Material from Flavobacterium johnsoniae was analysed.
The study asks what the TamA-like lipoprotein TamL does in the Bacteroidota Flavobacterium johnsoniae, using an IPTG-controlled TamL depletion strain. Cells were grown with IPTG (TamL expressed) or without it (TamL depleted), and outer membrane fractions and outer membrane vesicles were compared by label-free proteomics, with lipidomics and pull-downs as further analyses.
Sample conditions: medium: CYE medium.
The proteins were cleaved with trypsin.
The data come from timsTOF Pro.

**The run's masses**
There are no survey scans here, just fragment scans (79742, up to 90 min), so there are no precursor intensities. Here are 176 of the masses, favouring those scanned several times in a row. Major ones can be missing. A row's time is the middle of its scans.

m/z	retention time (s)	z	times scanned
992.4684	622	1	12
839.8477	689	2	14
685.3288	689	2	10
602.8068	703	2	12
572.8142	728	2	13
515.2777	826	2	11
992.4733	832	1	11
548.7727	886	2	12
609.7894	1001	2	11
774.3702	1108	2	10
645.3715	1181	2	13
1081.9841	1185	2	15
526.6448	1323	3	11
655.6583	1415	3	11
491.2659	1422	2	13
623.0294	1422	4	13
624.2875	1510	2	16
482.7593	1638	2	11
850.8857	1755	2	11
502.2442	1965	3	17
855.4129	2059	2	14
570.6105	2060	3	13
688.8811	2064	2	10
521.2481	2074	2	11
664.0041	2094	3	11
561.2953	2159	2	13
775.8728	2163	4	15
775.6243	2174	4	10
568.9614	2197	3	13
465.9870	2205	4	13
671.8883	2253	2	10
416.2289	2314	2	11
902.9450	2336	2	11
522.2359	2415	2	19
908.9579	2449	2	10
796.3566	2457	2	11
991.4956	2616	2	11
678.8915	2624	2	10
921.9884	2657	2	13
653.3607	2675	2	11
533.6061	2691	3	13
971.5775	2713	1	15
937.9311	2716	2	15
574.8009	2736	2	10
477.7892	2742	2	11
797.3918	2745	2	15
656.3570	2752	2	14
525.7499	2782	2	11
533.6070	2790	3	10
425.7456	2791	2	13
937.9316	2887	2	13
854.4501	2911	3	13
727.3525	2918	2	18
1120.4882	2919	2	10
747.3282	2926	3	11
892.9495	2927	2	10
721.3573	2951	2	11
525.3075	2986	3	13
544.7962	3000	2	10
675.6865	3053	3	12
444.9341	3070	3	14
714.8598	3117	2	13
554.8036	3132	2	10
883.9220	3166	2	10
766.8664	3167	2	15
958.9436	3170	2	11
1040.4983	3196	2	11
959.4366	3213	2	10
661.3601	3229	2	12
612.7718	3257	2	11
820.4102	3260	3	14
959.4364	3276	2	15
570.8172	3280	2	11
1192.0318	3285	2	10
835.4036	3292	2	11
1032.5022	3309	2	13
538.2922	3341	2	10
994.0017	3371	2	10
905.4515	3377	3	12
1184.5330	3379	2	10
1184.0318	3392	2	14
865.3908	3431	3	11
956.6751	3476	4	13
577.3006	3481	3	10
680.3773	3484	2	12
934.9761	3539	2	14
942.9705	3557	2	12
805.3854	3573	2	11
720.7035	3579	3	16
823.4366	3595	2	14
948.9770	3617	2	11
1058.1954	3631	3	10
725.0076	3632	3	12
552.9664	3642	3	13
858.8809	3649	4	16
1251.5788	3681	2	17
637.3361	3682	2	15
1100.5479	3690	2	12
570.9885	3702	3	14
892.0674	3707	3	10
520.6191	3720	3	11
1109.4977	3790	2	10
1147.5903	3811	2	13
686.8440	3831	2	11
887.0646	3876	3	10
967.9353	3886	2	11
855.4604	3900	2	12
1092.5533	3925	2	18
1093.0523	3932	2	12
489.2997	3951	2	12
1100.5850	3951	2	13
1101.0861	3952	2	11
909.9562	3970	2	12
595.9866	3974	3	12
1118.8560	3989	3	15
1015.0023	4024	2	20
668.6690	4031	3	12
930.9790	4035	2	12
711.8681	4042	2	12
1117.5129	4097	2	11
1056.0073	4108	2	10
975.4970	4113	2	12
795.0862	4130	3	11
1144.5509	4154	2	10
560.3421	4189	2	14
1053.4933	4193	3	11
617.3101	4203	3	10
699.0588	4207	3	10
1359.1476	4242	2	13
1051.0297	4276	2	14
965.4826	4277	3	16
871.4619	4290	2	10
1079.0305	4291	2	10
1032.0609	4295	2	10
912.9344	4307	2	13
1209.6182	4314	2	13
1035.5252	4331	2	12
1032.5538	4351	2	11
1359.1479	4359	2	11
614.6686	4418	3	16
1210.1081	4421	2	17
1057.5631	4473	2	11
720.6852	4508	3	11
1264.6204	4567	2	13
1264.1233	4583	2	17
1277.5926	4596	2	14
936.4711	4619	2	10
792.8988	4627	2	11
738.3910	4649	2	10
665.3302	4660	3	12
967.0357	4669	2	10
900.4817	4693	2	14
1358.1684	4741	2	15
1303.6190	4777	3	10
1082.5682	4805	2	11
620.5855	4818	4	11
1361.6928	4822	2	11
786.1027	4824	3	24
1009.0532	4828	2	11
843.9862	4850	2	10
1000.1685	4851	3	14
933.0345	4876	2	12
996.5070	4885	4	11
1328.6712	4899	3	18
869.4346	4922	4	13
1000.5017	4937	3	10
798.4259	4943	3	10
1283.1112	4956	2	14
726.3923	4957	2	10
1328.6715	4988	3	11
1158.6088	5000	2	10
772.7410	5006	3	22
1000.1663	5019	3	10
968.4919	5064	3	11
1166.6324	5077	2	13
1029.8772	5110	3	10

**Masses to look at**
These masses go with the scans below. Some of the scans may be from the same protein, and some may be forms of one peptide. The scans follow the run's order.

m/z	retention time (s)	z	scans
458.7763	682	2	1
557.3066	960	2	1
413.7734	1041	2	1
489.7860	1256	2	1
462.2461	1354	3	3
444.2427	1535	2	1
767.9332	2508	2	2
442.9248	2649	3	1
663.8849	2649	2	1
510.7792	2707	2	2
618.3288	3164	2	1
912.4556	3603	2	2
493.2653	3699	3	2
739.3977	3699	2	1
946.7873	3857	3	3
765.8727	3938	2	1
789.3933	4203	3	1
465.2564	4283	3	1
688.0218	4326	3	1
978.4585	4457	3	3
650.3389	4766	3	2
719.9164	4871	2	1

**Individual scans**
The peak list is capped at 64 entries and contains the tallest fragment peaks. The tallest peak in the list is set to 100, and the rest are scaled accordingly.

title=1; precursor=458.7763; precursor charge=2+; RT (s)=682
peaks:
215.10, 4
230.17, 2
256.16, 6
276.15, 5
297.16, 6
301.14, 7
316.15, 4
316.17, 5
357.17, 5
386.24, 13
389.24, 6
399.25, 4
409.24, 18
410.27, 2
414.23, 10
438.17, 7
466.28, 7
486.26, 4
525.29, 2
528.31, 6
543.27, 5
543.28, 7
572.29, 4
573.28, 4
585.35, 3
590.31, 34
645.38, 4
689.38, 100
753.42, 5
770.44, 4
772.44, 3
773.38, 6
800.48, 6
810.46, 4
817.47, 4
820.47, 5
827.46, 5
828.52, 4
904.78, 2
Likeliest peptide: VKVSNLEK
Reliability: 95%
From: Periplasmic chaperone PpiD (SAMN05444388_101527, A0A1M6QR55)
Marked peaks: 276.15 -> y2, 357.17 -> NLE internal, 389.24 -> y3, 409.24 -> y7^2, 414.23 -> VSNL internal, 486.26 -> y4-17, 528.31 -> b5, 572.29 -> y5-18, 573.28 -> y5-17, 590.31 -> y5, 689.38 -> y6, 753.42 -> b7-17, 770.44 -> b7, 817.47 -> y7

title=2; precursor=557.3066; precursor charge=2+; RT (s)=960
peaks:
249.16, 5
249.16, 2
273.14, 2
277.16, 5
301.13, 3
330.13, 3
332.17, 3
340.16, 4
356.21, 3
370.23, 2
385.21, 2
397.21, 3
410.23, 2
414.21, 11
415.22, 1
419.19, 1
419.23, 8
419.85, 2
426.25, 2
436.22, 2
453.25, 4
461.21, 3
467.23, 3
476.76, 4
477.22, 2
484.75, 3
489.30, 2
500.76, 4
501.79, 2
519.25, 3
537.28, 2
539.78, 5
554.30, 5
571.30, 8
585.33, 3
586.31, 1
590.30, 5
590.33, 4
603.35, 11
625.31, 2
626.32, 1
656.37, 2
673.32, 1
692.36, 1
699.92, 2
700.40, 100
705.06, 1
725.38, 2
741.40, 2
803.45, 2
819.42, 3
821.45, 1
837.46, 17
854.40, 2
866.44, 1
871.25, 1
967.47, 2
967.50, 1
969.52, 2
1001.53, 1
Likeliest peptide: IYHPNQLTK
Reliability: 99%
From: 3-methyladenine DNA glycosylase AlkC (SAMN05444388_10487, A0A1M5M8S9)
Marked peaks: 249.16 -> a2, 273.14 -> YH-28 internal, 277.16 -> b2, 301.13 -> YH internal, 340.16 -> PNQ internal, 410.23 -> y7-18^2, 414.21 -> b3, 419.23 -> y7^2, 477.22 -> HPNQ internal, 489.30 -> y4, 500.76 -> y8^2, 585.33 -> y5-18, 586.31 -> y5-17, 603.35 -> y5, 625.31 -> b5, 700.40 -> y6, 837.46 -> y7, 866.44 -> b7, 967.50 -> b8

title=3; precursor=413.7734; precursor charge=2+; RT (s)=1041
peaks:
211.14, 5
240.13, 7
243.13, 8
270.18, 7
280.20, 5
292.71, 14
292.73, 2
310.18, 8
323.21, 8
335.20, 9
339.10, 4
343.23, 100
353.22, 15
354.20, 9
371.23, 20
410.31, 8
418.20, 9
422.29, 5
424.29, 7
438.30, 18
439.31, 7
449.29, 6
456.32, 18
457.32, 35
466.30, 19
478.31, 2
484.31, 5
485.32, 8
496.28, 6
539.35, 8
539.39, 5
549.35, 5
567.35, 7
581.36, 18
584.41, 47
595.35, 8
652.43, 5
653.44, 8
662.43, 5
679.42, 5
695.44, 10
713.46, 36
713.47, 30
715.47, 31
Likeliest peptide: IEKLPVK
Reliability: 90%
Could also be: LEKIPVK (confidence 10%)
The sequence fits with Ile and with Leu.
From: TonB-dependent receptor (Fjoh_1875, A5FIR8)
Marked peaks (top candidate): 243.13 -> b2, 292.71 -> y5^2, 343.23 -> y3, 353.22 -> b3-18, 354.20 -> b3-17, 371.23 -> b3, 456.32 -> y4, 466.30 -> b4-18, 484.31 -> b4, 581.36 -> b5, 584.41 -> y5, 662.43 -> b6-18, 695.44 -> y6-18, 713.46 -> y6

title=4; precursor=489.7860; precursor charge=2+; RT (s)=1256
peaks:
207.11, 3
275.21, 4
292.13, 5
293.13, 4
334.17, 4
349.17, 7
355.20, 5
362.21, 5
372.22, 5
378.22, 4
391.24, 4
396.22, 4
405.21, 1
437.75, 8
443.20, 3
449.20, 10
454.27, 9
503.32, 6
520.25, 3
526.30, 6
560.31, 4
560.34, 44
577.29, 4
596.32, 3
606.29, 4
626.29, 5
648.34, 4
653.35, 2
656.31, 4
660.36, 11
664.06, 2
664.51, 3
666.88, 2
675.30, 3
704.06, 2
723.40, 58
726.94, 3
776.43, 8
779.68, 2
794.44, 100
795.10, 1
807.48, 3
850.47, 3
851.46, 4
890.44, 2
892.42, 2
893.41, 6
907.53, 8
Likeliest peptide: ALAYGLDKK
Reliability: 99%
From: Chaperone protein DnaK (dnaK, A5FGL1)
Marked peaks: 275.21 -> y2, 292.13 -> AYG internal, 334.17 -> YGL internal, 362.21 -> y6^2, 372.22 -> y3-18, 449.20 -> YGLD internal, 454.27 -> y8^2, 503.32 -> y4, 560.34 -> y5, 723.40 -> y6, 776.43 -> y7-18, 794.44 -> y7, 907.53 -> y8

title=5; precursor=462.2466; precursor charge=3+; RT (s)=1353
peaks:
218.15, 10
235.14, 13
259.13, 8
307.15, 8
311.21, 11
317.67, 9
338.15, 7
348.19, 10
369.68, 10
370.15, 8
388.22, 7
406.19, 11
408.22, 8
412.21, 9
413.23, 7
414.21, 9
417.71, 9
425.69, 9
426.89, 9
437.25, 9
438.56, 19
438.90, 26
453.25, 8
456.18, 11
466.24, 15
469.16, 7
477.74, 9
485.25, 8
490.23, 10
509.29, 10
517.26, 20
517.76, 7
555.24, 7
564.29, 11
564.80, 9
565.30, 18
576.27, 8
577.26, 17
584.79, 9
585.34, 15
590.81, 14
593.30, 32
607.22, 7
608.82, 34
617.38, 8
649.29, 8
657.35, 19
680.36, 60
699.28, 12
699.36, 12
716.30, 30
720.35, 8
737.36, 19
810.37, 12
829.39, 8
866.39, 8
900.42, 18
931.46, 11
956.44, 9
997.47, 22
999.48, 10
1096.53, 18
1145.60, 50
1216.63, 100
Likeliest peptide: APALTNHAEYVAK
Reliability: 99%
From: Periplasmic chaperone PpiD (SAMN05444388_101527, A0A1M6QR55)
Marked peaks: 218.15 -> y2, 338.15 -> HAE internal, 438.56 -> y12^3, 438.90 -> y12^3 iso1, 466.24 -> y8^2, 564.29 -> y10-18^2, 608.82 -> y11^2, 657.35 -> y12^2, 680.36 -> y6, 931.46 -> y8, 1145.60 -> y10, 1216.63 -> y11

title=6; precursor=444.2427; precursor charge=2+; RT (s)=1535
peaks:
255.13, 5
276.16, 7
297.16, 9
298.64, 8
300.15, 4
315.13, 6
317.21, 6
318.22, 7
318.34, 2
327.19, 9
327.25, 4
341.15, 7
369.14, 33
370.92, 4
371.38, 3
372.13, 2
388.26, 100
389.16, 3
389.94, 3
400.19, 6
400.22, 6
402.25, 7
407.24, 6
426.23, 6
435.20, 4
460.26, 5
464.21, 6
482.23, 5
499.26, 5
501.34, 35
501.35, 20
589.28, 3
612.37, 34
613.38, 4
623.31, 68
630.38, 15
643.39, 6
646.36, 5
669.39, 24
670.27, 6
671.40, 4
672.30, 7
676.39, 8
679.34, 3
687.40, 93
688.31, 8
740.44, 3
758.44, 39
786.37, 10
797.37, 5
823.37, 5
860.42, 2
Likeliest peptide: EAGEIAGLK
Reliability: 99%
From: Chaperone protein DnaK (dnaK, A5FGL1)
Marked peaks: 300.15 -> GEI internal, 317.21 -> y3, 369.14 -> b4-18, 388.26 -> y4, 482.23 -> b5-18, 501.34 -> y5, 612.37 -> y6-18, 630.38 -> y6, 669.39 -> y7-18, 687.40 -> y7, 758.44 -> y8

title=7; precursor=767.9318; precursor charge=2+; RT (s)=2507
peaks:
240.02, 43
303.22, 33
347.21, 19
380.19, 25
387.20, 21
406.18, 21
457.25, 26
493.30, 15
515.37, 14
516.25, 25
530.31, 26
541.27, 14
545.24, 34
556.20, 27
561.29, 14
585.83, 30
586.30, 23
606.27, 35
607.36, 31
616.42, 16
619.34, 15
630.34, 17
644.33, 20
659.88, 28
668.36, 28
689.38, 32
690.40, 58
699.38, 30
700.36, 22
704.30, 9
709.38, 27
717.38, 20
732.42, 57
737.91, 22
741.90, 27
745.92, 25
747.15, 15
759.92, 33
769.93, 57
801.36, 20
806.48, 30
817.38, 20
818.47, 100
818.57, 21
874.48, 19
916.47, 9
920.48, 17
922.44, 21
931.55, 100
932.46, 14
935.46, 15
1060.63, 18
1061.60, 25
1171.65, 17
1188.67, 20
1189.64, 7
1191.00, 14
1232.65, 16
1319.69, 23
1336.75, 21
Likeliest peptide: AKFEQLSDTLVKR
Reliability: 99%
From: Chaperone protein DnaK (dnaK, A5FGL1)
Marked peaks: 347.21 -> b3, 515.37 -> y4, 530.31 -> y9^2, 585.83 -> y10-18^2, 586.30 -> b5-18, 616.42 -> y5, 668.36 -> y11^2, 699.38 -> b6-18, 700.36 -> b6-17, 717.38 -> b6, 732.42 -> y12^2, 818.47 -> y7, 931.55 -> y8, 1171.65 -> y10-17, 1188.67 -> y10, 1232.65 -> b11

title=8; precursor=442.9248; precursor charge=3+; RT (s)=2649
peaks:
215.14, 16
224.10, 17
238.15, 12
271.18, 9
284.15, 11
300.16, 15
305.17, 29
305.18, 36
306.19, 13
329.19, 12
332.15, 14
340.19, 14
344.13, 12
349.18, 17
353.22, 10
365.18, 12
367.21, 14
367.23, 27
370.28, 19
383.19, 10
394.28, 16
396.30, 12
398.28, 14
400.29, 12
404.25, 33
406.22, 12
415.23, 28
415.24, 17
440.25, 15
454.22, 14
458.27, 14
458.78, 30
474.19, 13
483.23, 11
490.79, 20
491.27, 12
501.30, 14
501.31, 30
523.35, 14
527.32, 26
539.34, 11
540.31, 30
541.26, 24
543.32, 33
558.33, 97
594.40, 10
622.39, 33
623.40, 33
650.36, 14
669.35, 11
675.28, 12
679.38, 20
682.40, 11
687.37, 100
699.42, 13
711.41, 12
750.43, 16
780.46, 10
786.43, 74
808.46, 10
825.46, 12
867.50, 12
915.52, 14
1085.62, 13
Likeliest peptide: ELGLKVEGPVSAK
Reliability: 99%
From: Periplasmic chaperone PpiD (SAMN05444388_101527, A0A1M6QR55)
Marked peaks: 215.14 -> a2, 300.16 -> b3, 305.18 -> y3, 383.19 -> VEGP internal, 398.28 -> GLKV internal, 404.25 -> y4, 501.30 -> y5, 540.31 -> y6-18, 558.33 -> y6, 622.39 -> b6-18, 669.35 -> y7-18, 687.37 -> y7, 786.43 -> y8, 808.46 -> b8-18

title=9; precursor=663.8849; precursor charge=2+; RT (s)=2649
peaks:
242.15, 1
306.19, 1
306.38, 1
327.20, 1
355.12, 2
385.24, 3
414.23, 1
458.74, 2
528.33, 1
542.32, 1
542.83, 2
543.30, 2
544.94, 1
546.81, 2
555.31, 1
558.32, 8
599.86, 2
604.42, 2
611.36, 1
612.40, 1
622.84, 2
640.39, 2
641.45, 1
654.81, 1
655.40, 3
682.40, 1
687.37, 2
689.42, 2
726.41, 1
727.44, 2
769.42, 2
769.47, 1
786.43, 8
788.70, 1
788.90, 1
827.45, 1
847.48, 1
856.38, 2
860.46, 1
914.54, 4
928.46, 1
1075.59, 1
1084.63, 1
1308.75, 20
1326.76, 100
Same neutral mass as scan 8, at another charge and at about the same time. The peaks in common include that scan's y6, y7 and y8.
Likeliest peptide: ELGLKVEGPVSAK
Reliability: 99%
From: Periplasmic chaperone PpiD (SAMN05444388_101527, A0A1M6QR55)
Marked peaks: 542.83 -> y11^2, 546.81 -> b11-17^2, 555.31 -> b11^2, 558.32 -> y6, 612.40 -> a6, 640.39 -> b6, 687.37 -> y7, 769.42 -> y8-17, 786.43 -> y8, 914.54 -> y9, 1084.63 -> y11

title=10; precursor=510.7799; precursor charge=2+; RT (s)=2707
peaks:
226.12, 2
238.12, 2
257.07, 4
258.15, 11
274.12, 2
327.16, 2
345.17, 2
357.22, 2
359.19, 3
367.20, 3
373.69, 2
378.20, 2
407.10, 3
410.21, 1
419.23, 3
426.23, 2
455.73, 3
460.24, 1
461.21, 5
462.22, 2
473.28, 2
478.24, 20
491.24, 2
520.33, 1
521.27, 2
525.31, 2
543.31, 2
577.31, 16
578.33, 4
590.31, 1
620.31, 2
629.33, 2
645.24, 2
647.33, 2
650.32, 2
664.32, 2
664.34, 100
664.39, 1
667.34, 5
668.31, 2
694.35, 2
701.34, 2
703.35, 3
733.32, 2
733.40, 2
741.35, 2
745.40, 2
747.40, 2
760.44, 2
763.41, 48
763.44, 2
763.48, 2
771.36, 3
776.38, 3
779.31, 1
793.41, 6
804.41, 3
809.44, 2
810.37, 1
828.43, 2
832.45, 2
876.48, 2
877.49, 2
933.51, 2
Likeliest peptide: SGLVSVTMAR
Reliability: 99%
From: Periplasmic chaperone PpiD (SAMN05444388_101527, A0A1M6QR55)
Marked peaks: 258.15 -> b3, 357.22 -> b4, 373.69 -> y7-17^2, 426.23 -> b5-18, 460.24 -> y4-18, 461.21 -> y4-17, 478.24 -> y4, 525.31 -> b6-18, 543.31 -> b6, 577.31 -> y5, 647.33 -> y6-17, 664.34 -> y6, 745.40 -> y7-18, 763.41 -> y7, 828.43 -> b9-18, 876.48 -> y8, 933.51 -> y9

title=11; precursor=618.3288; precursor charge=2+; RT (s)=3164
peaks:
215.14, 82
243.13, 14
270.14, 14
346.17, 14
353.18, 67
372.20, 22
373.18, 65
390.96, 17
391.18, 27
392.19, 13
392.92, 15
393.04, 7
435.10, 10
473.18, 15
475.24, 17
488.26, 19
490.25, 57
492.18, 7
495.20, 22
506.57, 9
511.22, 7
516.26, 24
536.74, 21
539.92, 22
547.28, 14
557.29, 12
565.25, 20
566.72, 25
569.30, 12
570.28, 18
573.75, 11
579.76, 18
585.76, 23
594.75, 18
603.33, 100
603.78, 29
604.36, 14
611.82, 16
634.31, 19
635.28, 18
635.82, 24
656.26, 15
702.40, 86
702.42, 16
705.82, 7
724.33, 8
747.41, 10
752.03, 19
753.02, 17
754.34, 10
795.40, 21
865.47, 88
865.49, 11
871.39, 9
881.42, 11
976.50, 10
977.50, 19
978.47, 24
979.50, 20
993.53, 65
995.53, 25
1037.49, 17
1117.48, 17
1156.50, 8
Likeliest peptide: EIQYVLVEDK
Reliability: 99%
From: Periplasmic chaperone PpiD (SAMN05444388_101527, A0A1M6QR55)
Marked peaks: 215.14 -> a2, 243.13 -> b2, 353.18 -> b3-18, 373.18 -> y3-18, 391.18 -> y3, 488.26 -> y8-18^2, 490.25 -> y4, 603.33 -> y5, 702.40 -> y6, 865.47 -> y7, 976.50 -> y8-17, 993.53 -> y8

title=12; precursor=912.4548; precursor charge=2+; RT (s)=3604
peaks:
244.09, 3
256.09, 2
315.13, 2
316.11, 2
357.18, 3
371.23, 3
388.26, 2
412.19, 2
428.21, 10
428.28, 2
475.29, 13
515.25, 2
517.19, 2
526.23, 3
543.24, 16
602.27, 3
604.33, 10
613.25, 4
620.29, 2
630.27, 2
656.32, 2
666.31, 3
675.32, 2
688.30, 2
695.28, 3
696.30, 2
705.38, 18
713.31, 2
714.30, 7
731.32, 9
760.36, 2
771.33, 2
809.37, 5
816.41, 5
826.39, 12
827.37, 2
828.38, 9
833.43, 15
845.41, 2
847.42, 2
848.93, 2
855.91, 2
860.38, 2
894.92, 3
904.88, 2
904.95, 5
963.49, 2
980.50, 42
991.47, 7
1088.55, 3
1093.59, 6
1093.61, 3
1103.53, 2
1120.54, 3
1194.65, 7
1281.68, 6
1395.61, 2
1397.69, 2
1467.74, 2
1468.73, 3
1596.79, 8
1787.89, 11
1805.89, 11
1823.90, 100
Likeliest peptide: LNEADSTIFQTESQLK
Reliability: 99%
From: Chaperone protein DnaK (dnaK, A5FGL1)
Marked peaks: 244.09 -> NE internal, 315.13 -> NEA internal, 357.18 -> b3, 371.23 -> y3-17, 388.26 -> y3, 428.21 -> b4, 475.29 -> y4, 543.24 -> b5, 604.33 -> y5, 613.25 -> b6-17, 630.27 -> b6, 705.38 -> y6, 713.31 -> b7-18, 714.30 -> b7-17, 731.32 -> b7, 816.41 -> y7-17, 826.39 -> b8-18, 827.37 -> b8-17, 833.43 -> y7, 855.91 -> y15^2, 963.49 -> y8-17, 980.50 -> y8, 991.47 -> b9, 1093.59 -> y9, 1194.65 -> y10, 1281.68 -> y11, 1467.74 -> y13, 1468.73 -> y13 iso1, 1596.79 -> y14, 1823.90 -> prec

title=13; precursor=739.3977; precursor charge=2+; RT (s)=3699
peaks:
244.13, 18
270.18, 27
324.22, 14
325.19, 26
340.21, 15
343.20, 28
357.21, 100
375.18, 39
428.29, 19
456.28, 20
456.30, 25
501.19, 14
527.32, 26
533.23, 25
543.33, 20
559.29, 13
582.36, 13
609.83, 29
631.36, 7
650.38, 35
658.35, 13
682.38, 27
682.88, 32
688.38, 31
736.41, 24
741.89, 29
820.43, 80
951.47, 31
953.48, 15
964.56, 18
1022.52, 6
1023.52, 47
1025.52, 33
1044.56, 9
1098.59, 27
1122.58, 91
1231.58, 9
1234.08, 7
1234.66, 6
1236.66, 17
Likeliest peptide: DKIVAMPSSNLFR
Reliability: 90%
From: TonB-dependent receptor (Fjoh_1875, A5FIR8)
Marked peaks: 244.13 -> b2, 357.21 -> b3, 428.29 -> a4, 456.28 -> b4, 527.32 -> b5, 658.35 -> b6, 820.43 -> y7, 951.47 -> y8, 1022.52 -> y9, 1025.52 -> b10-18, 1234.66 -> y11

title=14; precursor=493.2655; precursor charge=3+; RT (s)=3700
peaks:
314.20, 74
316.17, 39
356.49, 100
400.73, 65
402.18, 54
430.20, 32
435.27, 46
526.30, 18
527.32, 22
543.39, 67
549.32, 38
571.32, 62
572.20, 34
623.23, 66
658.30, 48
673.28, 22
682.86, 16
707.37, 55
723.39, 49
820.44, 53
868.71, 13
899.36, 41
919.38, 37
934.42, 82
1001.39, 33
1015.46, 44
Likeliest peptide: DKIVAMPSSNLFR
Reliability: 90%
From: TonB-dependent receptor (Fjoh_1875, A5FIR8)
Marked peaks: 435.27 -> y3, 527.32 -> b5, 549.32 -> y4, 723.39 -> y6, 820.44 -> y7

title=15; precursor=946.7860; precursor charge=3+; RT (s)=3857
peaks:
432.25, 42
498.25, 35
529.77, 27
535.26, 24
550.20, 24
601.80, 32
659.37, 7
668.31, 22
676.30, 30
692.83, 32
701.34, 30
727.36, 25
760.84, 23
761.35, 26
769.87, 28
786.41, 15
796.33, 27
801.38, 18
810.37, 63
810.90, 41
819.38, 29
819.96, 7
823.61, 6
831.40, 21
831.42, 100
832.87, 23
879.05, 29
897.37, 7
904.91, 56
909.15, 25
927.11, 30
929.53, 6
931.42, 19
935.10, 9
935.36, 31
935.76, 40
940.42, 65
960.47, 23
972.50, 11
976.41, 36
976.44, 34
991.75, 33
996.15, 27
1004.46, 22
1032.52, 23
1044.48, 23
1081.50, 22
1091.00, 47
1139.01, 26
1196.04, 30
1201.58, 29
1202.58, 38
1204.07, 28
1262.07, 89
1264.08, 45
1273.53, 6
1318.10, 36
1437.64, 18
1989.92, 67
Likeliest peptide: SLGSAHTAVFYDGMTVGNAQN[+0.9840]GQVDLGK
Reliability: 70%
From: TonB-dependent receptor (Fjoh_1875, A5FIR8), if the peptide is right
Marked peaks: 432.25 -> y4, 535.26 -> b6-18, 659.37 -> y6, 692.83 -> y14-17^2, 701.34 -> y14^2, 760.84 -> b15-18^2, 769.87 -> b15^2, 810.37 -> b16-18^2, 819.38 -> b16^2, 831.42 -> y8, 904.91 -> b18^2, 931.42 -> b19-18^2, 940.42 -> b19^2, 1004.46 -> b20^2, 1081.50 -> b22-18^2, 1201.58 -> y12, 1202.58 -> y12 iso1, 1204.07 -> b24^2, 1318.10 -> b26^2, 1437.64 -> b14, 1989.92 -> b20-18

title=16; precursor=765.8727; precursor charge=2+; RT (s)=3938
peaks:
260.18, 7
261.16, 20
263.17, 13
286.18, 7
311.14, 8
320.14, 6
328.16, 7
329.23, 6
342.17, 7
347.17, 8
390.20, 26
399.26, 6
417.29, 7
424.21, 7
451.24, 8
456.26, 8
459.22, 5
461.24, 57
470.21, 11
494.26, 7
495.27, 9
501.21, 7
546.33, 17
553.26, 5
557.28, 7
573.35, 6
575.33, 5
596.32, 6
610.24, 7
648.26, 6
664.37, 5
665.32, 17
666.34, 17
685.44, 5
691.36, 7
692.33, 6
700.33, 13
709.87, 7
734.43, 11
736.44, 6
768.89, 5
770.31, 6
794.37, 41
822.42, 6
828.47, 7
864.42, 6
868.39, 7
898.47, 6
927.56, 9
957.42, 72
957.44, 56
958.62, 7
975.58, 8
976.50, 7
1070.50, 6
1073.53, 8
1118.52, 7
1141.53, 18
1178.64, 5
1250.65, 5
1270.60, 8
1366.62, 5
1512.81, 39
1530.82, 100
Likeliest peptide: FIEAIYEGDFAQK
Reliability: 99%
From: 3-methyladenine DNA glycosylase AlkC (SAMN05444388_10487, A0A1M5M8S9)
Marked peaks: 261.16 -> b2, 347.17 -> FAQ internal, 390.20 -> b3, 461.24 -> b4, 470.21 -> y8-18^2, 665.32 -> y6, 794.37 -> y7, 957.44 -> y8, 1070.50 -> y9, 1141.53 -> y10, 1270.60 -> y11, 1366.62 -> b12-18

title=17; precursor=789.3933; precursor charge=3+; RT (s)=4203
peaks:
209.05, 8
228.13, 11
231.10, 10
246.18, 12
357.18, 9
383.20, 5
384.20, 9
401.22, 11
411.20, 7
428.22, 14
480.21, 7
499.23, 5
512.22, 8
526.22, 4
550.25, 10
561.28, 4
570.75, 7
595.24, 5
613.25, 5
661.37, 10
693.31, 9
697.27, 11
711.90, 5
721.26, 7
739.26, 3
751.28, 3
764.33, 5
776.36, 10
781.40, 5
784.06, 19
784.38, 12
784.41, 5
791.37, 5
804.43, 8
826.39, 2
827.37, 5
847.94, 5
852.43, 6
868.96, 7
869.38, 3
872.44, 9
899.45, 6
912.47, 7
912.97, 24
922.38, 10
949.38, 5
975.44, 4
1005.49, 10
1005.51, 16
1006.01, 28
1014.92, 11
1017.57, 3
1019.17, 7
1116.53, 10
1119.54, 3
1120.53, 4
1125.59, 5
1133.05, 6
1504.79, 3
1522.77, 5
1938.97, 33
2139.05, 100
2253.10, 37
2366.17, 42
Relative to scan 12, the neutral mass is about 542.26 Da heavier. Shared peaks include that scan's b3 and b4. Moved by the same mass: scan 12's y4 to 1017.57 (y9 here), y8 to 1522.77 (y13 here), y14 to 2139.05 (y19 here).
Likeliest peptide: LNEADSTIFQTESQLKELGDK
Reliability: 99%
From: Chaperone protein DnaK (dnaK, A5FGL1)
Marked peaks: 228.13 -> b2, 357.18 -> b3, 428.22 -> b4, 526.22 -> b5-17, 561.28 -> y5, 613.25 -> b6-17, 826.39 -> b8-18, 827.37 -> b8-17, 868.96 -> y15^2, 912.47 -> y16^2, 1005.51 -> y18^2, 1017.57 -> y9, 1119.54 -> b10, 1120.53 -> b10 iso1, 1504.79 -> y13-18, 1522.77 -> y13, 1938.97 -> y17, 2139.05 -> y19, 2253.10 -> y20

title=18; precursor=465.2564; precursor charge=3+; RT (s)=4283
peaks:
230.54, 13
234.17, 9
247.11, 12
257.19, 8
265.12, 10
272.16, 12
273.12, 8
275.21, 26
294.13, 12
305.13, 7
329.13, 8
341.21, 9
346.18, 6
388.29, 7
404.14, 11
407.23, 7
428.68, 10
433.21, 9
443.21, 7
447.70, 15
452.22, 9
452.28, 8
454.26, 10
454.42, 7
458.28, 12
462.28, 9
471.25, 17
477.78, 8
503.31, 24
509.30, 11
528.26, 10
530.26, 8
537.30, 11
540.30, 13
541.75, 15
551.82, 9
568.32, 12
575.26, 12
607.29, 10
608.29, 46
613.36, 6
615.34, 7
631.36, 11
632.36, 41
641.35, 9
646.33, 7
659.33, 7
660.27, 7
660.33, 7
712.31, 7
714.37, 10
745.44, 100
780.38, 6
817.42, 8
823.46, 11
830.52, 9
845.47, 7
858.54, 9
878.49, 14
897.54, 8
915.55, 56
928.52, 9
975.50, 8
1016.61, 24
Likeliest peptide: DVYTGLLEDLKK
Reliability: 99%
From: RagB/SusD domain protein (Fjoh_4499, A5FBC2)
Marked peaks: 272.16 -> TGL internal, 275.21 -> y2, 388.29 -> y3, 458.28 -> y8^2, 471.25 -> LLED internal, 503.31 -> y4, 615.34 -> y5-17, 631.36 -> y11-17^2, 632.36 -> y5, 745.44 -> y6, 858.54 -> y7, 897.54 -> y8-18, 915.55 -> y8, 1016.61 -> y9

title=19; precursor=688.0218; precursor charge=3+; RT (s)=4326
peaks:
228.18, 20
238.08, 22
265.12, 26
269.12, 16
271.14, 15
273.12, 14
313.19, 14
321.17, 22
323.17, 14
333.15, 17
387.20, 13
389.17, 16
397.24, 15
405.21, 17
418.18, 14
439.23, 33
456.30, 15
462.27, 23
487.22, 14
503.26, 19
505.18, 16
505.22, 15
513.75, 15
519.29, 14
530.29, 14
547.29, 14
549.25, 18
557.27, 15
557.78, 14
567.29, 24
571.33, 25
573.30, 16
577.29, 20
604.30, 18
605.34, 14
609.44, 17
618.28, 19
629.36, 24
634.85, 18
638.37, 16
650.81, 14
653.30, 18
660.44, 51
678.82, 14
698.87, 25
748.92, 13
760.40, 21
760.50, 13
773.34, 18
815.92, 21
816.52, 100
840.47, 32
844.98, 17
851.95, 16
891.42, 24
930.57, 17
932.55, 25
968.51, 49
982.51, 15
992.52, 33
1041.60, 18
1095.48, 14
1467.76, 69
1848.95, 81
Likeliest peptide: VNFAYAGALYSSIKDSEVK
Reliability: 90%
From: Periplasmic chaperone PpiD (SAMN05444388_101527, A0A1M6QR55)
Marked peaks: 577.29 -> y5, 634.85 -> y11^2, 698.87 -> y13^2, 815.92 -> y15^2, 992.52 -> y9, 1467.76 -> y14, 1848.95 -> y17

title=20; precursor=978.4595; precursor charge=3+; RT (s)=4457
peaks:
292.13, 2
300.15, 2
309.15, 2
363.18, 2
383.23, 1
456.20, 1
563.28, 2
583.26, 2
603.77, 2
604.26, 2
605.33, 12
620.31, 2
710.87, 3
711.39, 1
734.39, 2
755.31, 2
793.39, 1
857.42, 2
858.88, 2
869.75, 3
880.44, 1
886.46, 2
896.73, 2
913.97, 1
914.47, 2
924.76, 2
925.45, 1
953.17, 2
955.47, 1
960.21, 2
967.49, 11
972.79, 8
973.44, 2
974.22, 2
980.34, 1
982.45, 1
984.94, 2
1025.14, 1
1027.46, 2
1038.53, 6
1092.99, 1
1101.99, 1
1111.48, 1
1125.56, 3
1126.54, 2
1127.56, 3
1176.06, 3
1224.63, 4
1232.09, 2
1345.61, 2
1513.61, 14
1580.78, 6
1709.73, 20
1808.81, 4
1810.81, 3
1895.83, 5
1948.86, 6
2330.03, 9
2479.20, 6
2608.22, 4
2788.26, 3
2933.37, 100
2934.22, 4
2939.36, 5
Likeliest peptide: YYQQGDSQHVFC[+57.0215]PVVSASFQPFDVK
Reliability: 99%
From: TonB-dependent receptor (Fjoh_1875, A5FIR8)
Marked peaks: 383.23 -> PVVS internal, 563.28 -> y10^2, 583.26 -> b4, 603.77 -> b10^2, 605.33 -> y5, 710.87 -> y13^2, 755.31 -> b6, 869.75 -> y23^3, 913.97 -> y16^2, 914.47 -> y16^2 iso1, 967.49 -> y8, 972.79 -> prec-17^3, 1027.46 -> b18^2, 1038.53 -> y9, 1125.56 -> y10, 1176.06 -> y21^2, 1224.63 -> y11, 1513.61 -> b12, 1580.78 -> y14, 1709.73 -> b14, 1808.81 -> b15, 1895.83 -> b16, 1948.86 -> b17-18, 2479.20 -> y22, 2933.37 -> prec

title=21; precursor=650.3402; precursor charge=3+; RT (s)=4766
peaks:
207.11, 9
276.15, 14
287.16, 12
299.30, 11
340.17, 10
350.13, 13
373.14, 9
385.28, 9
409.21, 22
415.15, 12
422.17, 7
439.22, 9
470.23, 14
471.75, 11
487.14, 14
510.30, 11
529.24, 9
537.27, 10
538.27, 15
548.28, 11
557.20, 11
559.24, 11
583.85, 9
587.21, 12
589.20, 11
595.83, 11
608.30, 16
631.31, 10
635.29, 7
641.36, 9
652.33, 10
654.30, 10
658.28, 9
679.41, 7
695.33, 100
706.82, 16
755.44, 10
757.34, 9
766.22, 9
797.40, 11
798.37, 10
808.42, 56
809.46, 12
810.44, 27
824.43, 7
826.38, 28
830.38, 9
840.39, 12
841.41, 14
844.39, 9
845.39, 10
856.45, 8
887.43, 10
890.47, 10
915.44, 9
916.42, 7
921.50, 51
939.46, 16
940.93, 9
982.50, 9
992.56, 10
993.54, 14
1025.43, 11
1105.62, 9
Likeliest peptide: VWDQEVSIALLSAQFDK
Reliability: 99%
From: Periplasmic chaperone PpiD (SAMN05444388_101527, A0A1M6QR55)
Marked peaks: 373.14 -> DQE internal, 409.21 -> y3, 529.24 -> b4, 537.27 -> y4, 608.30 -> y5, 658.28 -> b5, 695.33 -> y6, 757.34 -> b6, 808.42 -> y7, 826.38 -> b7-18, 844.39 -> b7, 845.39 -> b7 iso1, 921.50 -> y8, 939.46 -> b8-18, 1105.62 -> y10

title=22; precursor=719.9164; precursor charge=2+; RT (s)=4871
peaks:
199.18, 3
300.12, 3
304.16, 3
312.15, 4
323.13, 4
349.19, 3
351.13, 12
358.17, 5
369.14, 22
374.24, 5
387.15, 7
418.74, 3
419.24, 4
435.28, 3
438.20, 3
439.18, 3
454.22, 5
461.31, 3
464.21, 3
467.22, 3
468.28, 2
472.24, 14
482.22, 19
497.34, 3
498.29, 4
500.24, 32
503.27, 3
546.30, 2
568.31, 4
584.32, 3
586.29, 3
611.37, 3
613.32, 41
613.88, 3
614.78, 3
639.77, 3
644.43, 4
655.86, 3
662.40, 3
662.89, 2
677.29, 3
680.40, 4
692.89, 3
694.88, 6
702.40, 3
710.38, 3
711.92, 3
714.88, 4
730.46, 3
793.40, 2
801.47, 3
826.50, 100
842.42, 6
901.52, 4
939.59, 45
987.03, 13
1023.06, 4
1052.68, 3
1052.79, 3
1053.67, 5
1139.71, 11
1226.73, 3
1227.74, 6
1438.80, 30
Likeliest peptide: DPSSILPILENLK
Reliability: 90%
From: 3-methyladenine DNA glycosylase AlkC (SAMN05444388_10487, A0A1M5M8S9)
Marked peaks: 300.12 -> b3, 369.14 -> b4-18, 374.24 -> y3, 387.15 -> b4, 472.24 -> a5, 482.22 -> b5-18, 498.29 -> PSSIL internal, 500.24 -> b5, 503.27 -> y4, 613.32 -> b6, 613.88 -> y11^2, 662.40 -> y12^2, 680.40 -> PILENL internal, 710.38 -> b7, 826.50 -> y7, 939.59 -> y8, 1052.68 -> y9, 1139.71 -> y10, 1226.73 -> y11

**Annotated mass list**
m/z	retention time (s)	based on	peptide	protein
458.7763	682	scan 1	VKVSNLEK	Periplasmic chaperone PpiD (A0A1M6QR55)
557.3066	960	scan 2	IYHPNQLTK	3-methyladenine DNA glycosylase AlkC (A0A1M5M8S9)
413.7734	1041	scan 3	IEKLPVK	TonB-dependent receptor (A5FIR8)
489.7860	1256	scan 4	ALAYGLDKK	dnaK
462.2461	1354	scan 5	APALTNHAEYVAK	Periplasmic chaperone PpiD (A0A1M6QR55)
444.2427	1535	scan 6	EAGEIAGLK	dnaK
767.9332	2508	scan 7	AKFEQLSDTLVKR	dnaK
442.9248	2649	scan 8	ELGLKVEGPVSAK	Periplasmic chaperone PpiD (A0A1M6QR55)
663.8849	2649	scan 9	ELGLKVEGPVSAK	Periplasmic chaperone PpiD (A0A1M6QR55)
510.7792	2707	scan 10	SGLVSVTMAR	Periplasmic chaperone PpiD (A0A1M6QR55)
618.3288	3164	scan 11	EIQYVLVEDK	Periplasmic chaperone PpiD (A0A1M6QR55)
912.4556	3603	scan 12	LNEADSTIFQTESQLK	dnaK
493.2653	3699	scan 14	DKIVAMPSSNLFR	TonB-dependent receptor (A5FIR8)
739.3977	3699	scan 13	DKIVAMPSSNLFR	TonB-dependent receptor (A5FIR8)
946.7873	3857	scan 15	SLGSAHTAVFYDGMTVGNAQN[+0.9840]GQVDLGK (uncertain)	TonB-dependent receptor (A5FIR8), if the peptide is right
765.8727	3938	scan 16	FIEAIYEGDFAQK	3-methyladenine DNA glycosylase AlkC (A0A1M5M8S9)
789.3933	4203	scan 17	LNEADSTIFQTESQLKELGDK	dnaK
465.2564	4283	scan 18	DVYTGLLEDLKK	RagB/SusD domain protein (A5FBC2)
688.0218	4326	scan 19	VNFAYAGALYSSIKDSEVK	Periplasmic chaperone PpiD (A0A1M6QR55)
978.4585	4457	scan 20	YYQQGDSQHVFC[+57.0215]PVVSASFQPFDVK	TonB-dependent receptor (A5FIR8)
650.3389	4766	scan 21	VWDQEVSIALLSAQFDK	Periplasmic chaperone PpiD (A0A1M6QR55)
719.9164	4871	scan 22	DPSSILPILENLK	3-methyladenine DNA glycosylase AlkC (A0A1M5M8S9)

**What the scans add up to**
- Scans 1, 5, 8, 9, 10, 11, 19 and 21: 7 peptides of Periplasmic chaperone PpiD (SAMN05444388_101527, A0A1M6QR55). These scans cover residues 58-65, 79-95, 189-207, 231-240, 493-505, 555-564 and 656-668 of its 699 residues.
- Scans 2, 16 and 22: 3 peptides of 3-methyladenine DNA glycosylase AlkC (SAMN05444388_10487, A0A1M5M8S9). These scans cover residues 32-44, 176-188 and 318-326 of its 366 residues.
- Scans 3, 13, 14 and 20: 3 peptides of TonB-dependent receptor (Fjoh_1875, A5FIR8). These scans cover residues 423-447, 515-527 and 641-647 of its 681 residues. Scan 15 may belong here too.
- Scans 4, 6, 7, 12 and 17: 5 peptides of Chaperone protein DnaK (dnaK, A5FGL1). These scans cover residues 154-162, 174-182, 297-309 and 530-550 of its 627 residues.